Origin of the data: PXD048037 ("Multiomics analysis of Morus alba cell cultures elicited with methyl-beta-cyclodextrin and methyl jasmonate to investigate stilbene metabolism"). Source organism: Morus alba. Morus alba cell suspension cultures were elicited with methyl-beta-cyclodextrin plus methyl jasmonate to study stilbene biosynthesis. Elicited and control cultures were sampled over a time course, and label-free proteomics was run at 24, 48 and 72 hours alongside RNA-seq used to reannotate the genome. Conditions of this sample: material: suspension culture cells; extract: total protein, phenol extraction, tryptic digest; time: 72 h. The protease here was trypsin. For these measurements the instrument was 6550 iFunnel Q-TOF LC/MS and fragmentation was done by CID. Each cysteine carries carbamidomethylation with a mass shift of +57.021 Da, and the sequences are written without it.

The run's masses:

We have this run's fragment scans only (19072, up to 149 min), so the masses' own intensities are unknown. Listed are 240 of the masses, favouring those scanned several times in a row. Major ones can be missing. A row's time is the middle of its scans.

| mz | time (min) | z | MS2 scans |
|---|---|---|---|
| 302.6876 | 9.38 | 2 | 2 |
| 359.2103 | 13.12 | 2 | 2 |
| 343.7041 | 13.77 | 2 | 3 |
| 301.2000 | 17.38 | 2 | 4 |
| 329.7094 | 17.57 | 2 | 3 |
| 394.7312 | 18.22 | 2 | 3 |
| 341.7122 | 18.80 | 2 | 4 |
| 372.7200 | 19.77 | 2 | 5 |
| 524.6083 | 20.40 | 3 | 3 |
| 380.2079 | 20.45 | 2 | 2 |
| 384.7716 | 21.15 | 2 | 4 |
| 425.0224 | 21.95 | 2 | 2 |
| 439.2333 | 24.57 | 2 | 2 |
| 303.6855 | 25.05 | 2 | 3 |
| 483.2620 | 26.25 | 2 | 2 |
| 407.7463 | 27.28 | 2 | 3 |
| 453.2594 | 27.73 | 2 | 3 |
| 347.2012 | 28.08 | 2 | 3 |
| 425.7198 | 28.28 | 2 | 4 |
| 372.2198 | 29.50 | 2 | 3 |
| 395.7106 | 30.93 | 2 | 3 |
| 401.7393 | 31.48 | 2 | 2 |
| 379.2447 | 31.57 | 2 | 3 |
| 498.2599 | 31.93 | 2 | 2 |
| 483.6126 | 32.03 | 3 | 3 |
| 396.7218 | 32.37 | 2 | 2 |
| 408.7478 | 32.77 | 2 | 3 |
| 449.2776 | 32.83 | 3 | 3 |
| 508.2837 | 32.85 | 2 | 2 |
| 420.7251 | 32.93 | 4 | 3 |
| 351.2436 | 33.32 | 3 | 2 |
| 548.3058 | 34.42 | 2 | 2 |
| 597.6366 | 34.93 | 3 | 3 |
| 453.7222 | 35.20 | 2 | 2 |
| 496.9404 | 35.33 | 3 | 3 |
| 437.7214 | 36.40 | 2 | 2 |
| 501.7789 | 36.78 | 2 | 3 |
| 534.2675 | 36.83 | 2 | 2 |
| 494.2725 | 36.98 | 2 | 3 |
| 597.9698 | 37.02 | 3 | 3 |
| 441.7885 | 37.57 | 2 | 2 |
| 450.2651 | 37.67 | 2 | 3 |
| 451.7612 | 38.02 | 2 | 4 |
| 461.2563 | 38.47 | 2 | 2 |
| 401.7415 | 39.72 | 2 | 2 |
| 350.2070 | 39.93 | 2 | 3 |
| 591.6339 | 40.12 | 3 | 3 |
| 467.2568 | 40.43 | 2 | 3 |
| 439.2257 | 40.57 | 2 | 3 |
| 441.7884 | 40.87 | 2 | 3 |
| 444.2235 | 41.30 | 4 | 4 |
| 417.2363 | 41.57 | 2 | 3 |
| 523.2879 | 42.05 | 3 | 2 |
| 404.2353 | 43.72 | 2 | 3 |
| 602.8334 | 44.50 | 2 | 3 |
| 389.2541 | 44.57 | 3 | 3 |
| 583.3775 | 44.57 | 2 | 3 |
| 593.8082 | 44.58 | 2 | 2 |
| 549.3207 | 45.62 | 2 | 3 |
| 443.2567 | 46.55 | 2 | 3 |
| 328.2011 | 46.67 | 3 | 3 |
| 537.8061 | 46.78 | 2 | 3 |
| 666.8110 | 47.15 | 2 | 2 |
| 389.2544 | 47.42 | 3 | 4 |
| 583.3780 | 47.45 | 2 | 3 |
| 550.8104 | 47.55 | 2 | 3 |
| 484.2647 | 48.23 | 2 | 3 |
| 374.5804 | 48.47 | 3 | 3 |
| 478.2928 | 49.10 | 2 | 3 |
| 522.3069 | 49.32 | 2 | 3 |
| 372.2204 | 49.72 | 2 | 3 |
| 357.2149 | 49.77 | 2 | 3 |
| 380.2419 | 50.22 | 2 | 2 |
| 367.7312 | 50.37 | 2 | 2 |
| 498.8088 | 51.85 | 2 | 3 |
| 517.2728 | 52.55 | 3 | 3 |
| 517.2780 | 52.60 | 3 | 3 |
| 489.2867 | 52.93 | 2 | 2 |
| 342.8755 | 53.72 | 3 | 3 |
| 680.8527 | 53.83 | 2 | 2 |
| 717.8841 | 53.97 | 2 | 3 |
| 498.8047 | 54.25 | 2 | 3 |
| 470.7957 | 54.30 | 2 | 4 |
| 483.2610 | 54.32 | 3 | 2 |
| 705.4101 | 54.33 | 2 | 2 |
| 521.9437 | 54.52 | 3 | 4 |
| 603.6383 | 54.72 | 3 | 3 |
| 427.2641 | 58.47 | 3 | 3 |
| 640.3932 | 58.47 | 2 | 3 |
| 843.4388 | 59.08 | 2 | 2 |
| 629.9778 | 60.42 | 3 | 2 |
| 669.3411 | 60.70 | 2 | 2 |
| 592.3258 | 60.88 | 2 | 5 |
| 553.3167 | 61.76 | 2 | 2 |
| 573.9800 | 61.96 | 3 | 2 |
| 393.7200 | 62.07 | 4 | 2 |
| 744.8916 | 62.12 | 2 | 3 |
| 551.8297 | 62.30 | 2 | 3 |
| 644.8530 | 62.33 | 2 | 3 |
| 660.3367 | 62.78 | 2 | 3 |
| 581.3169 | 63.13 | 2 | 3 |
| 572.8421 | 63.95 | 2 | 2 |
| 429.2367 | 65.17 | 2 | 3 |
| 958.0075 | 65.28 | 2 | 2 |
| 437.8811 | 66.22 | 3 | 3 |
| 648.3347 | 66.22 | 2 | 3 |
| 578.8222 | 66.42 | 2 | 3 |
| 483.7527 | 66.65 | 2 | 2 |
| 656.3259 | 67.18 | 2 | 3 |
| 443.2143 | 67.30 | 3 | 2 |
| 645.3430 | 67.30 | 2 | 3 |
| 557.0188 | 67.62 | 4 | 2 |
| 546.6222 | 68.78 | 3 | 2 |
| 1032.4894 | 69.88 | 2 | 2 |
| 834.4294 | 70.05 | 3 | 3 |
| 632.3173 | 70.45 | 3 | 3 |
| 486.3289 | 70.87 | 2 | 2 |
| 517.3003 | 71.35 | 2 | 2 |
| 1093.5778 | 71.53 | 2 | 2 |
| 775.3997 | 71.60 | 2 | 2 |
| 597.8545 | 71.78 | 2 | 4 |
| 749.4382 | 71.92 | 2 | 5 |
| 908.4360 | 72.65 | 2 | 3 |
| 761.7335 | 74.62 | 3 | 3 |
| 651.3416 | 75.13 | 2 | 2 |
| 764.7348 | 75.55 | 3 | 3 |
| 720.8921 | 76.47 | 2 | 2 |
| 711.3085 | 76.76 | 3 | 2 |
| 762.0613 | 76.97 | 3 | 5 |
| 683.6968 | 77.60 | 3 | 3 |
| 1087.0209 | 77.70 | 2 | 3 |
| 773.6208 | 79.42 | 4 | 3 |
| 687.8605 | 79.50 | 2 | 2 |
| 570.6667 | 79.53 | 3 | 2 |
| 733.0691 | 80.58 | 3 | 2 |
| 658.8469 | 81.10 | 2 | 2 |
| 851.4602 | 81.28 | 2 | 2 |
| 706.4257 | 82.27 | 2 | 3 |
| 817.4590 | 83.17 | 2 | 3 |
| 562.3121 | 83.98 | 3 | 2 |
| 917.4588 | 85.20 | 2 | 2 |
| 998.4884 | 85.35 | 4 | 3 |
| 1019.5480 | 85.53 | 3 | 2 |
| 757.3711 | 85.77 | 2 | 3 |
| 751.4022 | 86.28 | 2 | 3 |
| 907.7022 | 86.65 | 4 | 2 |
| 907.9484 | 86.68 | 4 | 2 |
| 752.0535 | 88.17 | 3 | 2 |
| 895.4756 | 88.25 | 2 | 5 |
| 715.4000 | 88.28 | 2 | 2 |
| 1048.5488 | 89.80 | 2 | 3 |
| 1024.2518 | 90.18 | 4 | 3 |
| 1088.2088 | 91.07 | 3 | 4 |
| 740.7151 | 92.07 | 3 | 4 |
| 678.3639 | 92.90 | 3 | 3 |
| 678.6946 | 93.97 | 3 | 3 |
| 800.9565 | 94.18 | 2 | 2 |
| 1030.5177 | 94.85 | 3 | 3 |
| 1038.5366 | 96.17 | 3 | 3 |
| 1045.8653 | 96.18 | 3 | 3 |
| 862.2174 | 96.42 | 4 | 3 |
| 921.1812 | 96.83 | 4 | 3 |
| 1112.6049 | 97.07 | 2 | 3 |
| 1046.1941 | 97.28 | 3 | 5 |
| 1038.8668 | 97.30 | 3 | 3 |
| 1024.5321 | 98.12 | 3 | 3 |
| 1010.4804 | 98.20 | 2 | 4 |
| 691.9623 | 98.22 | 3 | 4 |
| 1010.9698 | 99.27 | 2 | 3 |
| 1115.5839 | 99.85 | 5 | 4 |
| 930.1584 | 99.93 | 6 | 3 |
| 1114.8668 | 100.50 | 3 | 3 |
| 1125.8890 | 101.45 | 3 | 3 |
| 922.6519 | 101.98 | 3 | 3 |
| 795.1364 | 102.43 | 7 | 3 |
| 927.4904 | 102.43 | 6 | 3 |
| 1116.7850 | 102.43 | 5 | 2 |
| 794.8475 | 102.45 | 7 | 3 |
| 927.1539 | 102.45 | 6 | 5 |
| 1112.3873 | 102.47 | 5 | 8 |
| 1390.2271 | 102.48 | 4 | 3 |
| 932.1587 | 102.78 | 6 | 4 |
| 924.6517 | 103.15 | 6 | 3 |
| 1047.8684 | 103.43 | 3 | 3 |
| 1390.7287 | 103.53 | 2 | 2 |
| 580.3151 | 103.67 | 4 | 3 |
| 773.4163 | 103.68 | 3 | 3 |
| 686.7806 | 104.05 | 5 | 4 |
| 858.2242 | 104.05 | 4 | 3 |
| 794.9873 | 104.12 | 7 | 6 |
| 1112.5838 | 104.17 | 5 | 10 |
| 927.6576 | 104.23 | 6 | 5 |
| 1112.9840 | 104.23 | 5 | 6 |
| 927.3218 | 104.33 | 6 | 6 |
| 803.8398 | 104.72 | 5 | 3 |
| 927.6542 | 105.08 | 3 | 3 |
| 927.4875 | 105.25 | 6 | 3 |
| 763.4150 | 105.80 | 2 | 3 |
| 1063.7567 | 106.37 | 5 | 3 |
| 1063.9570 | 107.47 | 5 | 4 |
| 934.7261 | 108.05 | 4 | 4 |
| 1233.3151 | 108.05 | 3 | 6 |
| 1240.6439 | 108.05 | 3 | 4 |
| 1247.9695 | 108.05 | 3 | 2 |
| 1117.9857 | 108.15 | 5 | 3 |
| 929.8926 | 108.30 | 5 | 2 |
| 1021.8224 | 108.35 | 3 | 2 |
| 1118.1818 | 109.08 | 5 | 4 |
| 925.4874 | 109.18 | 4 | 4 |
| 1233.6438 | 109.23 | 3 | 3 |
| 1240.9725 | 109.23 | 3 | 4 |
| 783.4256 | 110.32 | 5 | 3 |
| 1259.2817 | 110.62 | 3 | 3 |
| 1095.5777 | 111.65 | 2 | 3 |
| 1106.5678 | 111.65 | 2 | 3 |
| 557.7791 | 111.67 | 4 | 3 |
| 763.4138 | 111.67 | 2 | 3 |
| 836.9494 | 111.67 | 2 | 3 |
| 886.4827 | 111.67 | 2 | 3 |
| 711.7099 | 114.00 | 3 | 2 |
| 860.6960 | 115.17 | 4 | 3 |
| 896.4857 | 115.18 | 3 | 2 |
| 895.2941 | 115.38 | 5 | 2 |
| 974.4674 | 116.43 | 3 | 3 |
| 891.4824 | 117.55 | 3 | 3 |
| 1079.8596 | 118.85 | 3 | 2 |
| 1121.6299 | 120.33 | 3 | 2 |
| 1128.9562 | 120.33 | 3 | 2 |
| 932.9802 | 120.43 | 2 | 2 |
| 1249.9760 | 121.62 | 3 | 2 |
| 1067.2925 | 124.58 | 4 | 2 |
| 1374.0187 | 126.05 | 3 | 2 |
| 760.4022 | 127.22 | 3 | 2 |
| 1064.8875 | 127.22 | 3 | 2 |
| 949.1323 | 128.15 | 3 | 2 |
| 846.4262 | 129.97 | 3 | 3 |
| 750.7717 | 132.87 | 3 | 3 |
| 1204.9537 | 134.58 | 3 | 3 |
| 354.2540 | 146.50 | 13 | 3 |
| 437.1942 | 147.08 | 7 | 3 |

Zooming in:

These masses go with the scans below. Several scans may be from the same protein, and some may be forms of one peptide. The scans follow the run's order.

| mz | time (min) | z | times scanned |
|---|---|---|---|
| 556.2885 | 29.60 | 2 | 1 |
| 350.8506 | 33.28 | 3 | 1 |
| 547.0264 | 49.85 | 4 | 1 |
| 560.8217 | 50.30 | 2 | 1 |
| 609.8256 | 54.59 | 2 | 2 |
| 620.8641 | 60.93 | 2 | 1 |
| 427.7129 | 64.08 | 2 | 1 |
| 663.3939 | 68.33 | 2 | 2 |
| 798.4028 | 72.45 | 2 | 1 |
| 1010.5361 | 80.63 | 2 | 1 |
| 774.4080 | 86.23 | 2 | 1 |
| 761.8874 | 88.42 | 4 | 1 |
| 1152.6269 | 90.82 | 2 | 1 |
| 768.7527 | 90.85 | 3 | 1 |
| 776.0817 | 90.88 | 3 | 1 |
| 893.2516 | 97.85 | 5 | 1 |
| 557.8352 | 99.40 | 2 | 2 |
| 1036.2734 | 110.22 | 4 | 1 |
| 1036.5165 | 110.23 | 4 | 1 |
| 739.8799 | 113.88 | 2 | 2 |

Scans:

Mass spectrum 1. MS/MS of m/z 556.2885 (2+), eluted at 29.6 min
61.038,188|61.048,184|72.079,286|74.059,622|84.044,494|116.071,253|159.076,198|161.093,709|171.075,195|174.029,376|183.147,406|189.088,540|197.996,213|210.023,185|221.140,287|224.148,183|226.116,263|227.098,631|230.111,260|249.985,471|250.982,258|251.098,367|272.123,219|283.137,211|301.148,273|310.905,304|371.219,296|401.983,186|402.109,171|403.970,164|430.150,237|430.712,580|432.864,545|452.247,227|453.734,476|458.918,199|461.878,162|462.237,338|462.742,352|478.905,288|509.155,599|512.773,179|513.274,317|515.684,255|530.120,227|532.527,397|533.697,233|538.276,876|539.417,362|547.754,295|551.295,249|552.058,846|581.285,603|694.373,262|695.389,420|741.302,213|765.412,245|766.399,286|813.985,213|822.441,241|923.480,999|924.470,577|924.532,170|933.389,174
Matched peaks: 74.06 [imm. T]; 84.04 [imm. E-H2O]; 161.09 [a2]; 171.08 [b2-H2O]; 189.09 [b2]; 230.11 [TGA internal]; 272.12 [b3-H2O]; 452.25 [y4]; 453.73 [y9-NH3^2]; 462.24 [y9^2]; 462.74 [y9^2 iso1]; 512.77 [y10^2]; 513.27 [b6-H2O]; 581.29 [y5]; 694.37 [y6]; 765.41 [y7]; 822.44 [y8]; 923.48 [y9]
Rank 1: STTGALEAAYK
Conf.: near certain
Not ruled out: n/a

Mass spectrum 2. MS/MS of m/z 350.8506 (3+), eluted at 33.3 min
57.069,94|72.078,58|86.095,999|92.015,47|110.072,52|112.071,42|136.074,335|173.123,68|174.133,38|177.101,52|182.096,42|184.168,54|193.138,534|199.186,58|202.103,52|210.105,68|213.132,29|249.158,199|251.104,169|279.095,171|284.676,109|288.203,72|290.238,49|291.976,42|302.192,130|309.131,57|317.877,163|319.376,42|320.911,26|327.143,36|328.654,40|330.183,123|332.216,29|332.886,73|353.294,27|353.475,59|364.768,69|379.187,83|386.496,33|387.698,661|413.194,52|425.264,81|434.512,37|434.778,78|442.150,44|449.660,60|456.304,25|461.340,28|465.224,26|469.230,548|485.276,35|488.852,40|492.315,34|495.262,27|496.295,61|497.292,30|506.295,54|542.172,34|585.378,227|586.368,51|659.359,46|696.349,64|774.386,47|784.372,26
Matched peaks: 86.10 [imm. L/I]; 110.07 [imm. H]; 136.07 [imm. Y]; 213.13 [y3^2]; 249.16 [a2]; 251.10 [YD-CO internal]; 279.10 [YD internal]; 288.20 [y2]; 330.18 [y5^2]; 379.19 [y6-NH3^2]; 387.70 [y6^2]; 425.26 [y3]; 469.23 [y7^2]; 496.30 [y4]; 659.36 [y5]; 774.39 [y6]
Rank 1: LYDYAHIR
Conf.: near certain
Not ruled out: n/a

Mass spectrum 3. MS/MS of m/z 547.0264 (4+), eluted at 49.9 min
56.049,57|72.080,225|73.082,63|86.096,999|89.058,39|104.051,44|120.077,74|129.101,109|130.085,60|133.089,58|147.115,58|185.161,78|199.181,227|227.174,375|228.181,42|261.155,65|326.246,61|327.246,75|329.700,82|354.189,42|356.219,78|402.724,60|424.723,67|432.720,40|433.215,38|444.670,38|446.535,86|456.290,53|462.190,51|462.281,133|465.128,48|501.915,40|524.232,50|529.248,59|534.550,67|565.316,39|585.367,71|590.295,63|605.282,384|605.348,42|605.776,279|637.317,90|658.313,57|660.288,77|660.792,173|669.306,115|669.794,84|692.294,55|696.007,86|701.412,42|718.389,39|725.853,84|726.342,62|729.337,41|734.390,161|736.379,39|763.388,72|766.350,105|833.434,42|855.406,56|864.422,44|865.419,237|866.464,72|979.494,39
Matched peaks: 72.08 [imm. V]; 86.10 [imm. L/I]; 104.05 [imm. M]; 130.09 [y1-NH3]; 147.12 [y1]; 185.16 [a2]; 261.16 [y3]; 446.54 [y14^3]; 456.29 [b4]; 590.30 [y7]; 605.28 [y13^2]; 660.79 [y14-NH3^2]; 669.31 [y14^2]; 718.39 [y8]; 725.85 [y15^2]; 734.39 [b6]
Rank 1: VIKDFMIQGGDFDKGNGTGGK at M+1
Conf.: very likely
Not ruled out: n/a

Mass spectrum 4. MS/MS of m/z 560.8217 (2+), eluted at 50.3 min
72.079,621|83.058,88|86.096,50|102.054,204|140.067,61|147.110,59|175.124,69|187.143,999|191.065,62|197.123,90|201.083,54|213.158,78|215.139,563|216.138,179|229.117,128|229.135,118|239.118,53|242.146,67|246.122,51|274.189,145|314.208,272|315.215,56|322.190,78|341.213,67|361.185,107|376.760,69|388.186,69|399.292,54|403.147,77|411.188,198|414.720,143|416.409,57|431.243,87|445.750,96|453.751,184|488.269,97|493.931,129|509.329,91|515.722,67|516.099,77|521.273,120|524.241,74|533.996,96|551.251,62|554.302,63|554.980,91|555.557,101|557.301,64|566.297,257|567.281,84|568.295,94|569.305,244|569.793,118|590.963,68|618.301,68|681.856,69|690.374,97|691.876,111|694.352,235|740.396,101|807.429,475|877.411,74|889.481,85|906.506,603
Matched peaks: 72.08 [imm. V]; 86.10 [imm. L/I]; 102.05 [imm. E]; 187.14 [a2]; 213.16 [IV internal]; 215.14 [b2]; 229.12 [EV internal]; 274.19 [y2]; 314.21 [b3]; 453.75 [y7^2]; 566.30 [y4]; 694.35 [y5]; 807.43 [y6]; 889.48 [y7-NH3]; 906.51 [y7]
Rank 1: TIVLQYEVR
Conf.: near certain
Not ruled out: n/a

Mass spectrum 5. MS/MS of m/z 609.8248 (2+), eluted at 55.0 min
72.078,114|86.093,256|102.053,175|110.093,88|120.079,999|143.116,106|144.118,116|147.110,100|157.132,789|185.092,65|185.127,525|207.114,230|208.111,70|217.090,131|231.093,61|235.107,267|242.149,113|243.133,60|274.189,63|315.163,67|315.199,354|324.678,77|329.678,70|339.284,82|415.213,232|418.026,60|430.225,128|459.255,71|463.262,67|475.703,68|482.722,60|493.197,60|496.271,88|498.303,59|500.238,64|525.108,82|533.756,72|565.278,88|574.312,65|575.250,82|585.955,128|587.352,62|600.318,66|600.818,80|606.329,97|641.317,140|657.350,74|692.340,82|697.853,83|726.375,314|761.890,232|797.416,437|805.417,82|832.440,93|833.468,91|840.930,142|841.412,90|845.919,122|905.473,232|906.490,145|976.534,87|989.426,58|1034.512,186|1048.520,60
Matched peaks: 86.09 [imm. L/I]; 102.05 [imm. E]; 120.08 [imm. F]; 147.11 [y1]; 157.13 [a2]; 185.13 [b2]; 315.20 [y3]; 415.21 [b4]; 430.23 [y4]; 574.31 [y10^2]; 600.82 [precursor-H2O^2]; 657.35 [y6]; 905.47 [y8]; 1034.51 [y9]
Rank 1: ALETFNLDPAK
Conf.: near certain
Not ruled out: n/a

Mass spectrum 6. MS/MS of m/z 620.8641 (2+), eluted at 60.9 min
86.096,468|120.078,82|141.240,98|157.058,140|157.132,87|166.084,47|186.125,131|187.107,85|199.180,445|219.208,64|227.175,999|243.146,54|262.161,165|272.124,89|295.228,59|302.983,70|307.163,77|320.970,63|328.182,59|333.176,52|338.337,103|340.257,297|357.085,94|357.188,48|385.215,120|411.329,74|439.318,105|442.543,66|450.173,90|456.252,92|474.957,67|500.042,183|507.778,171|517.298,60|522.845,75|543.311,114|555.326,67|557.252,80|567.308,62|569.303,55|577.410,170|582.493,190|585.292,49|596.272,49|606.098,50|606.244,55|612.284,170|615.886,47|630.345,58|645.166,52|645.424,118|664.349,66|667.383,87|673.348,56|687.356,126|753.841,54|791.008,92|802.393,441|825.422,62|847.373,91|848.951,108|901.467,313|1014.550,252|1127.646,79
Matched peaks: 86.10 [imm. L/I]; 199.18 [a2]; 227.18 [b2]; 272.12 [VDG internal]; 307.16 [y6-NH3^2]; 333.18 [y3]; 340.26 [b3]; 507.78 [y10^2]; 543.31 [y5]; 630.35 [y6]; 687.36 [y7]; 802.39 [y8]; 901.47 [y9]; 1014.55 [y10]; 1127.65 [y11]
Rank 1: LLLVDGSPIGEK
Conf.: near certain
Not ruled out: n/a

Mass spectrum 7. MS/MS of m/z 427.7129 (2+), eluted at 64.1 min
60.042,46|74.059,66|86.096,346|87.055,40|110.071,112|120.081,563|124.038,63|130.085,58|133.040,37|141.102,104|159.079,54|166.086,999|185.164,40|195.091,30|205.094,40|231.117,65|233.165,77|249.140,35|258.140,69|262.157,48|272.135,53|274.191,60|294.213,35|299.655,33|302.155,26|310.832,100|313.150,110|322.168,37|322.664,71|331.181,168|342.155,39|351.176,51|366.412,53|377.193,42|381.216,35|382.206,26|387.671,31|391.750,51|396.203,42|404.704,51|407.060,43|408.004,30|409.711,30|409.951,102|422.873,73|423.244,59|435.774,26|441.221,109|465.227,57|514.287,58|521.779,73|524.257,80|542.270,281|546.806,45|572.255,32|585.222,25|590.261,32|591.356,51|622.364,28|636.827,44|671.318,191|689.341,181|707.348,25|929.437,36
Matched peaks: 74.06 [imm. T]; 110.07 [imm. H]; 120.08 [imm. F]; 166.09 [y1]; 205.09 [b2]; 313.15 [y2]; 342.16 [b3]; 441.22 [b4]; 524.26 [b5-H2O]; 542.27 [b5]; 671.32 [b6-H2O]; 689.34 [b6]; 707.35 [y6]
Rank 1: FGHVTFF
Conf.: near certain
Not ruled out: n/a

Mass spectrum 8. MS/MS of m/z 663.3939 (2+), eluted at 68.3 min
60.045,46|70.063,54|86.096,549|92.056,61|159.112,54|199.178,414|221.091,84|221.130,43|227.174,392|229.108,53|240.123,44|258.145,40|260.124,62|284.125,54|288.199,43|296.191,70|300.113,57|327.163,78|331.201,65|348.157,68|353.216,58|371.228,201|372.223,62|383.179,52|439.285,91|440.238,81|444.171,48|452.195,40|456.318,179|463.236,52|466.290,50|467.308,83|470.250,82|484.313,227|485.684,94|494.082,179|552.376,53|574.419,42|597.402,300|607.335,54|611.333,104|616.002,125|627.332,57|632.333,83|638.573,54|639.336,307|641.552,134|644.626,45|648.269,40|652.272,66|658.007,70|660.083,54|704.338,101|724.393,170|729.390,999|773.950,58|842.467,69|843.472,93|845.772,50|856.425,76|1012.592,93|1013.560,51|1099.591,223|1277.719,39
Matched peaks: 60.05 [imm. S]; 70.06 [imm. P]; 86.10 [imm. L/I]; 199.18 [a2]; 227.17 [b2]; 258.15 [ISG internal]; 284.13 [PDA internal]; 288.20 [y2]; 353.22 [b4-H2O]; 371.23 [b4]; 372.22 [y3-NH3]; 456.32 [a5]; 484.31 [b5]; 597.40 [b6]; 632.33 [y6]; 729.39 [y7]; 842.47 [y8]; 1012.59 [y10]; 1099.59 [y11]
Rank 1: LISGLIPDAGTIR
Conf.: near certain
Not ruled out: n/a

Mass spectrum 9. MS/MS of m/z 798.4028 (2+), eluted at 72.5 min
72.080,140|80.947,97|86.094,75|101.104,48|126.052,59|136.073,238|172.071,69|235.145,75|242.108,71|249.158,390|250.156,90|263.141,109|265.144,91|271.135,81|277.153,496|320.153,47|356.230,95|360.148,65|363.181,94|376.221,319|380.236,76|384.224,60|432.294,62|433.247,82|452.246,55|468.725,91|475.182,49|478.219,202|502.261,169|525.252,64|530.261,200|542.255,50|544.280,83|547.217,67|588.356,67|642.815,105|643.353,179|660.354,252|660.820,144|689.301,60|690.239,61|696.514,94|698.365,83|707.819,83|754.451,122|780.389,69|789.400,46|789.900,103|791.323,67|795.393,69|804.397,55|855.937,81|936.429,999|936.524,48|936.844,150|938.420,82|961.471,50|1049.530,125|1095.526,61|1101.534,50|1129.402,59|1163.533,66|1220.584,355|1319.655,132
Matched peaks: 72.08 [imm. V]; 86.09 [imm. L/I]; 172.07 [GN internal]; 235.15 [YV-CO internal]; 249.16 [a2]; 263.14 [YV internal]; 277.15 [b2]; 363.18 [y3]; 376.22 [b3]; 384.22 [VGNL internal]; 433.25 [b4]; 468.73 [y8^2]; 478.22 [y4]; 525.25 [y9^2]; 530.26 [b5-NH3]; 643.35 [b6-NH3]; 789.40 [precursor-H2O^2]; 789.90 [precursor-NH3^2]; 936.43 [y8]; 1049.53 [y9]; 1220.58 [y11]; 1319.66 [y12]
Rank 1: LYVGNLPFDVDSEK
Conf.: near certain
Not ruled out: n/a

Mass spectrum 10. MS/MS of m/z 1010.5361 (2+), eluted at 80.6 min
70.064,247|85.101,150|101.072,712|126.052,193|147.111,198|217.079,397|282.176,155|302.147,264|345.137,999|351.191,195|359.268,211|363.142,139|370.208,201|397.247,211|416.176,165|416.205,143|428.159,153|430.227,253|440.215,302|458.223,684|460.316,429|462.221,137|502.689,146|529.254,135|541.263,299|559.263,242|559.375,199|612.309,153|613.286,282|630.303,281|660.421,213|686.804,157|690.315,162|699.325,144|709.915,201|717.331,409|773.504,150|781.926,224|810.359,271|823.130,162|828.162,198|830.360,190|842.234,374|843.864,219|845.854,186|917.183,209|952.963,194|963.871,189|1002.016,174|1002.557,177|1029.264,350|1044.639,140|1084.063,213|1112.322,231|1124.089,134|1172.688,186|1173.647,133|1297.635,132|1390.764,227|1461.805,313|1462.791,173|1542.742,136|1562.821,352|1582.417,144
Matched peaks: 147.11 [y1]; 217.08 [b2]; 345.14 [b3]; 359.27 [y3]; 430.23 [a4]; 440.22 [b4-H2O]; 458.22 [b4]; 460.32 [y4]; 541.26 [b5-H2O]; 559.26 [b5]; 559.38 [y5]; 612.31 [b6-H2O]; 613.29 [b6-NH3]; 630.30 [b6]; 660.42 [y6]; 699.33 [b7-H2O]; 717.33 [b7]; 773.50 [y7]; 781.93 [y15^2]; 830.36 [b8-H2O]; 1002.02 [precursor-NH3^2]; 1172.69 [y11]; 1390.76 [y13]; 1461.81 [y14]; 1542.74 [b15-H2O]; 1562.82 [y15]
Rank 1: TDQITASMENGVLTVTVLK
Conf.: near certain
Not ruled out: n/a

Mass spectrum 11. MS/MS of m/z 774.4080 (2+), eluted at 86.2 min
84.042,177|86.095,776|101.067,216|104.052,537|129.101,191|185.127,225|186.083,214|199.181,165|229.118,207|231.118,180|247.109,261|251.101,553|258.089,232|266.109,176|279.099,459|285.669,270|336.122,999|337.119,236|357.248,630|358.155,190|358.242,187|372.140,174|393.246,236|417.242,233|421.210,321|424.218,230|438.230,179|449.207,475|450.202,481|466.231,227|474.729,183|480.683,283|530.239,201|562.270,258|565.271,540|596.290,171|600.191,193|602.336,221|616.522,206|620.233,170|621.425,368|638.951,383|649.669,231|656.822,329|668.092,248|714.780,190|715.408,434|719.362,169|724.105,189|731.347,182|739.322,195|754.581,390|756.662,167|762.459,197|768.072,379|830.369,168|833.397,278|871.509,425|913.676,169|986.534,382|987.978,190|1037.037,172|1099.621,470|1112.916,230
Matched peaks: 86.10 [imm. L/I]; 104.05 [imm. M]; 251.10 [a2]; 279.10 [b2]; 336.12 [b3]; 357.25 [y3]; 421.21 [a4]; 449.21 [b4]; 602.34 [y5]; 715.41 [y6]; 833.40 [b8]; 871.51 [y8]; 986.53 [y9]; 1099.62 [y10]
Rank 1: DYGLIDGVIMNPLK
Conf.: near certain
Not ruled out: n/a

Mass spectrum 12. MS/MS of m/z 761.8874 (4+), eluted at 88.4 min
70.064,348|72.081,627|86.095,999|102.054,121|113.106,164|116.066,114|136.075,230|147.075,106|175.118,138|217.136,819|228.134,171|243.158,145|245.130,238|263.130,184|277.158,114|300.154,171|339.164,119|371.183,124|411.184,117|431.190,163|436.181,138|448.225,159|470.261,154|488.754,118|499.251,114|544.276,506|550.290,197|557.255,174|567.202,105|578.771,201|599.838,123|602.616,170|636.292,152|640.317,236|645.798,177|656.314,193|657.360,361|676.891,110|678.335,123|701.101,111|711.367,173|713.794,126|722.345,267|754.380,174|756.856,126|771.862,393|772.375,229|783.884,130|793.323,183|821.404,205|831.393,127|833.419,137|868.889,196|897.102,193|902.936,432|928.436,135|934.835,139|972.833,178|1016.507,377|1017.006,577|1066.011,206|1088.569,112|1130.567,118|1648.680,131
Matched peaks: 72.08 [imm. V]; 86.10 [imm. L/I]; 102.05 [imm. E]; 136.08 [imm. Y]; 175.12 [y1]; 217.14 [a2]; 228.13 [QV internal]; 245.13 [b2]; 300.15 [LDA internal]; 470.26 [IEQV internal]; 544.28 [b5]; 578.77 [y10^2]; 636.29 [y11^2]; 657.36 [b6]; 722.35 [y13^2]; 771.86 [y14^2]; 821.40 [y15^2]; 831.39 [y7-NH3]; 902.94 [y16^2]; 1016.51 [y19^2]; 1017.01 [y19^2 iso1]; 1066.01 [y20^2]
Rank 1: MILDAIEQVGGIYVVTADHGNAEDMVKR
Conf.: very likely
Not ruled out: n/a

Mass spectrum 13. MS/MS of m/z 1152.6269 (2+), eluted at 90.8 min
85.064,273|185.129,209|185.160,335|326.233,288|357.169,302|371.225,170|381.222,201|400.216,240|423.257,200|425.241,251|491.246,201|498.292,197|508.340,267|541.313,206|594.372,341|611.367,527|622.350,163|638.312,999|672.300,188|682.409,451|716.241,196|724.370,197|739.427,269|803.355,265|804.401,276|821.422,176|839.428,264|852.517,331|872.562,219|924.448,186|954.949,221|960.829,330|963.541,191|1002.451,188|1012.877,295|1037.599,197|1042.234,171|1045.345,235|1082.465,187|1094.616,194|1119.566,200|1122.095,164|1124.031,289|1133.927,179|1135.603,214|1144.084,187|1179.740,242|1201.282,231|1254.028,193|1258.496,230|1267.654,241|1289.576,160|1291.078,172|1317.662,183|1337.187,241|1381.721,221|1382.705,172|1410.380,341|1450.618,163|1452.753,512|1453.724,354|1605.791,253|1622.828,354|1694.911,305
Matched peaks: 491.25 [y4]; 611.37 [b6]; 638.31 [y5]; 682.41 [b7]; 739.43 [b8]; 852.52 [b9]; 1037.60 [b11]; 1094.62 [b12]; 1267.65 [y12]; 1452.75 [y14]; 1605.79 [y16-NH3]; 1622.83 [y16]
Rank 1: LVIADVAGLANGTGTLTVFTNEK
Conf.: very likely
Not ruled out: n/a

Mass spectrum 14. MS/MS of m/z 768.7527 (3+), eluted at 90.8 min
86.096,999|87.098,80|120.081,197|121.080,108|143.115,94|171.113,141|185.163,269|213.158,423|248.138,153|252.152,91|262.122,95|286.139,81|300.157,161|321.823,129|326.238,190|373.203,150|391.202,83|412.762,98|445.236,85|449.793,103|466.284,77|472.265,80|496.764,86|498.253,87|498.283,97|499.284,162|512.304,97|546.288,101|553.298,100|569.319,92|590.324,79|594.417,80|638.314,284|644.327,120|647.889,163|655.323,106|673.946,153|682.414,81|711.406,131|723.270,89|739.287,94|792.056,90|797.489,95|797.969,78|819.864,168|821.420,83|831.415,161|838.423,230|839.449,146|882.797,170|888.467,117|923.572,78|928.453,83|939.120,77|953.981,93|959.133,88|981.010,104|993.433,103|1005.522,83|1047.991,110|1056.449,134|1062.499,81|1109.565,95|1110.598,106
Matched peaks: 86.10 [imm. L/I]; 87.10 [imm. L/I iso1]; 120.08 [imm. F]; 185.16 [a2]; 213.16 [b2]; 286.14 [ADV internal]; 326.24 [b3]; 373.20 [TGTL internal]; 512.30 [b5]; 546.29 [y10-H2O^2]; 638.31 [y5]; 682.41 [b7]; 821.42 [y7-NH3]; 838.42 [y7]; 888.47 [y18-NH3^2]; 923.57 [b10]; 981.01 [y20-H2O^2]; 1109.57 [y10]
Rank 1: LVIADVAGLANGTGTLTVFTNEK
Conf.: very likely
Not ruled out: n/a

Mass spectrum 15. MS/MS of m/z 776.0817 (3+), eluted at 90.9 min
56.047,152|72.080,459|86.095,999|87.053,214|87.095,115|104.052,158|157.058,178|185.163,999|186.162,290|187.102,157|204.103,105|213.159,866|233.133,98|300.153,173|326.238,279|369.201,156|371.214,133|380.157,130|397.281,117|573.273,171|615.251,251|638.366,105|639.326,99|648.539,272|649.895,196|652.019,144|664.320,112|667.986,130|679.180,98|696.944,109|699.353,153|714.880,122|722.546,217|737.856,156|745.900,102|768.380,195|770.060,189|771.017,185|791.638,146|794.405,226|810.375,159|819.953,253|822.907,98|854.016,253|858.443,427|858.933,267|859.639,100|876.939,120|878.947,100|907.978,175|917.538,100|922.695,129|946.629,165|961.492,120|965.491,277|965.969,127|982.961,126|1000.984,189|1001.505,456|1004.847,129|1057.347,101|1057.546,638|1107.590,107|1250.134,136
Matched peaks: -
Rank 1: no confident match

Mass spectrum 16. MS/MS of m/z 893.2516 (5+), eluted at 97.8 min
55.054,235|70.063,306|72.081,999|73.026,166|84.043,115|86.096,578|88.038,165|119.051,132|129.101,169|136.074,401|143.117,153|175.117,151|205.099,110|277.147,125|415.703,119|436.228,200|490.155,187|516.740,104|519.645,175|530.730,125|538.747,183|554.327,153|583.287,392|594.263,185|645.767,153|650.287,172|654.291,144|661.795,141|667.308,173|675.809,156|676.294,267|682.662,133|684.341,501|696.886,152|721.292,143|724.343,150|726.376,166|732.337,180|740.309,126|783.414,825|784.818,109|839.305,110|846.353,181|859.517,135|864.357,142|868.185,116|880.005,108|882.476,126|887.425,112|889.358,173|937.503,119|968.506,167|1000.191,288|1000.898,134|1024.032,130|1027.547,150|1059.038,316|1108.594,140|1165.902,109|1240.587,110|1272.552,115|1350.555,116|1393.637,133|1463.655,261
Matched peaks: 70.06 [imm. P]; 72.08 [imm. V]; 84.04 [imm. E-H2O]; 86.10 [imm. L/I]; 88.04 [imm. D]; 136.07 [imm. Y]; 175.12 [y1]; 415.70 [b7^2]; 436.23 [y3]; 554.33 [PPFVI internal]; 583.29 [y4]; 594.26 [b10^2]; 667.31 [y5-NH3]; 684.34 [y5]; 732.34 [b12^2]; 783.41 [y6]; 882.48 [y7]; 887.43 [b23^3]; 1240.59 [y11]; 1463.66 [b12]
Rank 1: LREETNSNDQYLPPFVIVDEN[Deamidated]GKPVGPIVDGDAVVTFNFR
Conf.: likely
Not ruled out: LREETNSNDQYLPPFVIVDENGKPVGPIVDGDAVVTFNFR at M+1, long shot

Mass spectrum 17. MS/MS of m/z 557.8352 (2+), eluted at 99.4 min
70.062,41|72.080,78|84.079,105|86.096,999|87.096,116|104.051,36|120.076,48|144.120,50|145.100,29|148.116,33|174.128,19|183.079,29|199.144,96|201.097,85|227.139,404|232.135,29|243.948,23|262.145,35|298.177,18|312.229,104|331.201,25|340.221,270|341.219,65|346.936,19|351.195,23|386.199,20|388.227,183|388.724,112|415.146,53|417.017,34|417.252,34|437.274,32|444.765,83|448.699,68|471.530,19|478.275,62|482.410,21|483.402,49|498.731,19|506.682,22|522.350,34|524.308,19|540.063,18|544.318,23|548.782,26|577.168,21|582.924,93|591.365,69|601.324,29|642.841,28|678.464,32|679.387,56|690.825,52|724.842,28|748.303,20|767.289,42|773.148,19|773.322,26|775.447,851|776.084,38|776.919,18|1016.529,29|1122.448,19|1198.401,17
Matched peaks: 70.06 [imm. P]; 72.08 [imm. V]; 86.10 [imm. L/I]; 199.14 [a2]; 227.14 [b2]; 298.18 [IPS internal]; 312.23 [a3]; 340.22 [b3]; 388.23 [y7^2]; 417.25 [LFVG internal]; 437.27 [b4]; 444.77 [y8^2]; 478.28 [y4]; 524.31 [b5]; 591.37 [y5]; 775.45 [y7]
Rank 1: [Acetyl]-ALIPSLFVGR
Conf.: near certain
Not ruled out: n/a

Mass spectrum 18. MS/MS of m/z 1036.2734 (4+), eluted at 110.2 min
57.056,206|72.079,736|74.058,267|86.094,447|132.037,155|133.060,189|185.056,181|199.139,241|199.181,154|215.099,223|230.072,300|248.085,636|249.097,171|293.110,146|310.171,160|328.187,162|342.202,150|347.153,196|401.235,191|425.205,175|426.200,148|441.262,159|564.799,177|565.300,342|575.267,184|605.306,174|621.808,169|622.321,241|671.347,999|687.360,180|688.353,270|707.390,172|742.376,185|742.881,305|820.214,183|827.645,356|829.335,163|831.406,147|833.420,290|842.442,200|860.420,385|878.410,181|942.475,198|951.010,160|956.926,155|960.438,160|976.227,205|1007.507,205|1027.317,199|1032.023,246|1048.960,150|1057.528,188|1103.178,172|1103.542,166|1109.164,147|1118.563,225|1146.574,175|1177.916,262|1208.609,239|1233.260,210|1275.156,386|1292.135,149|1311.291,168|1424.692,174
Matched peaks: 72.08 [imm. V]; 74.06 [imm. T]; 86.09 [imm. L/I]; 133.06 [y1]; 248.09 [y2]; 328.19 [EVV internal]; 342.20 [IEV internal]; 347.15 [y3]; 564.80 [b11^2]; 575.27 [y5]; 605.31 [b5]; 621.81 [b12^2]; 671.35 [b13^2]; 688.35 [y6]; 742.38 [b15^2]; 742.88 [b15^2 iso1]; 842.44 [b17^2]; 1032.02 [precursor-NH3^4]; 1057.53 [b10]; 1118.56 [b22^2]; 1275.16 [b25^2]
Rank 1: FRSDVPQGGLANVAATVMNLHGLEAPSNYETTLIEVVDN
Conf.: very likely
Not ruled out: n/a

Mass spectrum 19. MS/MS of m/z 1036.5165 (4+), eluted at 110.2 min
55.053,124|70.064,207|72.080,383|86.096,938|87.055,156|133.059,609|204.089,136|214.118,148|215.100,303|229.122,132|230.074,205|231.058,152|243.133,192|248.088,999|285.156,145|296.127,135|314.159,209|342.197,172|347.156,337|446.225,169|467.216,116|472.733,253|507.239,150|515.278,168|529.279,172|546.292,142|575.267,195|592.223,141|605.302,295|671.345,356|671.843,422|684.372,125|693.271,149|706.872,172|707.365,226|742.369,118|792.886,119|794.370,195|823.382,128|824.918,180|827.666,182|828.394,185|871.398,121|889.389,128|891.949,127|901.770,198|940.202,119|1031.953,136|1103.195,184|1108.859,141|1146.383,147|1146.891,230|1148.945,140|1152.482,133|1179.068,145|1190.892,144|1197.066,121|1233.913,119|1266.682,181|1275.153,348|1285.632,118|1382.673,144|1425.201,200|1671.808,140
Against scan 18, this peptide measures about 0.97 Da heavier. Shared peaks include that scan's b5, b13^2, b25^2, y1, y2, y3 and y5.
Matched peaks: 70.06 [imm. P]; 72.08 [imm. V]; 86.10 [imm. L/I]; 87.06 [imm. N]; 133.06 [y1]; 214.12 [NV internal]; 230.07 [y2-H2O]; 231.06 [y2-NH3]; 243.13 [LE internal]; 248.09 [y2]; 285.16 [ANV internal]; 347.16 [y3]; 446.23 [y4]; 472.73 [b9^2]; 529.28 [b10^2]; 575.27 [y5]; 592.22 [PSN[Deamidated]YE internal]; 605.30 [b5]; 671.35 [b13^2]; 671.84 [b13^2 iso1]; 693.27 [PSN[Deamidated]YET internal]; 706.87 [b14^2]; 1275.15 [b25^2]; 1671.81 [b32^2]
Rank 1: FRSDVPQGGLANVAATVMNLHGLEAPSN[Deamidated]YETTLIEVVDN
Conf.: toss-up
Not ruled out: FRSDVPQGGLAN[Deamidated]VAATVMNLHGLEAPSNYETTLIEVVDN, long shot; FRSDVPQGGLANVAATVMN[Deamidated]LHGLEAPSNYETTLIEVVDN, long shot; FRSDVPQGGLANVAATVMNLHGLEAPSNYETTLIEVVDN at M+1, long shot

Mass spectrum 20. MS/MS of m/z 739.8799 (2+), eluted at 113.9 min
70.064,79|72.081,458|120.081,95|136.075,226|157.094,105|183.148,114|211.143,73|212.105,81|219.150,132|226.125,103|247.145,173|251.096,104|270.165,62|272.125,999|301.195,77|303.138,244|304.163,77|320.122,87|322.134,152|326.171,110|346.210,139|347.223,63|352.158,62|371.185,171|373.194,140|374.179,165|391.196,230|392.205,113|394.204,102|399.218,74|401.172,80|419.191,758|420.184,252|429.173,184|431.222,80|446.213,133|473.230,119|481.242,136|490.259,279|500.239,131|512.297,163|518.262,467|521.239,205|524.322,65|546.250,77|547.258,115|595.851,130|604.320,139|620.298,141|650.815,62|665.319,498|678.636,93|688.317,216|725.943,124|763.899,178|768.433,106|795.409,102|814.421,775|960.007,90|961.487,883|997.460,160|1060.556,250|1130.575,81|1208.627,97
Matched peaks: -
Rank 1: unknown

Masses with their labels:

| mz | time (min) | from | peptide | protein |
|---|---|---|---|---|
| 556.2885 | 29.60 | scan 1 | STTGALEAAYK | Thiol protease aleurain-like protein (W9QSG4) |
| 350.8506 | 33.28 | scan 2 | LYDYAHIR | Serine hydroxymethyltransferase (W9RZN3) |
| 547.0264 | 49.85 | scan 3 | VIKDFMIQGGDFDKGNGTGGK at M+1 | Peptidyl-prolyl cis-trans isomerase (W9QW97) |
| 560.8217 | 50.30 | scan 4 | TIVLQYEVR | Calnexin homolog (W9S9M2) |
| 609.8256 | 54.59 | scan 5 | ALETFNLDPAK | Serine hydroxymethyltransferase (W9RZN3) |
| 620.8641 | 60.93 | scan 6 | LLLVDGSPIGEK | Large ribosomal subunit protein uL4m (W9R977) |
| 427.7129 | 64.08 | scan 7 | FGHVTFF | 2,3-bisphosphoglycerate-independent phosphoglycerate mutase (W9SCE4) |
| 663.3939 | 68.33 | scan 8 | LISGLIPDAGTIR | Late embryogenesis abundant protein Lea14-A (W9RF40) |
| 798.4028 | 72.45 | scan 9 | LYVGNLPFDVDSEK | 31 kDa ribonucleoprotein (W9SGL6) |
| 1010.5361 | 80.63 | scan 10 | TDQITASMENGVLTVTVLK | SHSP domain-containing protein (W9QZV2) |
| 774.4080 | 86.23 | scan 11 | DYGLIDGVIMNPLK | ATP-dependent Clp protease proteolytic subunit (W9QCW7) |
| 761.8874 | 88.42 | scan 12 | MILDAIEQVGGIYVVTADHGNAEDMVKR | 2,3-bisphosphoglycerate-independent phosphoglycerate mutase (W9SCE4) |
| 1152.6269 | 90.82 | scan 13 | LVIADVAGLANGTGTLTVFTNEK | Aminomethyltransferase (W9RJW9) |
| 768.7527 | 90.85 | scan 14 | LVIADVAGLANGTGTLTVFTNEK | Aminomethyltransferase (W9RJW9) |
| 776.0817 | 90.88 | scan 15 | unknown | - |
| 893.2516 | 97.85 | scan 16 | LREETNSNDQYLPPFVIVDEN[Deamidated]GKPVGPIVDGDAVVTFNFR (uncertain) | 2,3-bisphosphoglycerate-independent phosphoglycerate mutase (W9SCE4), if the peptide is right |
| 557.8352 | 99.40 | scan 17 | [Acetyl]-ALIPSLFVGR | SHSP domain-containing protein (W9QZV2) |
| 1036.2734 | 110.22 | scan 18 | FRSDVPQGGLANVAATVMNLHGLEAPSNYETTLIEVVDN | 2,3-bisphosphoglycerate-independent phosphoglycerate mutase (W9SCE4) |
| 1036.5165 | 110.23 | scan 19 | FRSDVPQGGLANVAATVMNLHGLEAPSN[Deamidated]YETTLIEVVDN (uncertain) | 2,3-bisphosphoglycerate-independent phosphoglycerate mutase (W9SCE4), if the peptide is right |
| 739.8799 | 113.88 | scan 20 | unknown | - |

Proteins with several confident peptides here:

- Scans 2 and 5: 2 peptides of Serine hydroxymethyltransferase (L484_025550, W9RZN3, Morus notabilis). These scans cover residues 111-121 and 219-226 of its 351 residues.
- Scans 7, 12 and 18: 3 peptides of 2,3-bisphosphoglycerate-independent phosphoglycerate mutase (L484_022764, W9SCE4, Morus notabilis). These scans cover residues 362-368, 454-481 and 521-559 of its 559 residues. Scans 16 and 19 may belong here too.
- Scans 10 and 17: 2 peptides of SHSP domain-containing protein (L484_006032, W9QZV2, Morus notabilis). These scans cover residues 2-11 and 115-133 of its 148 residues.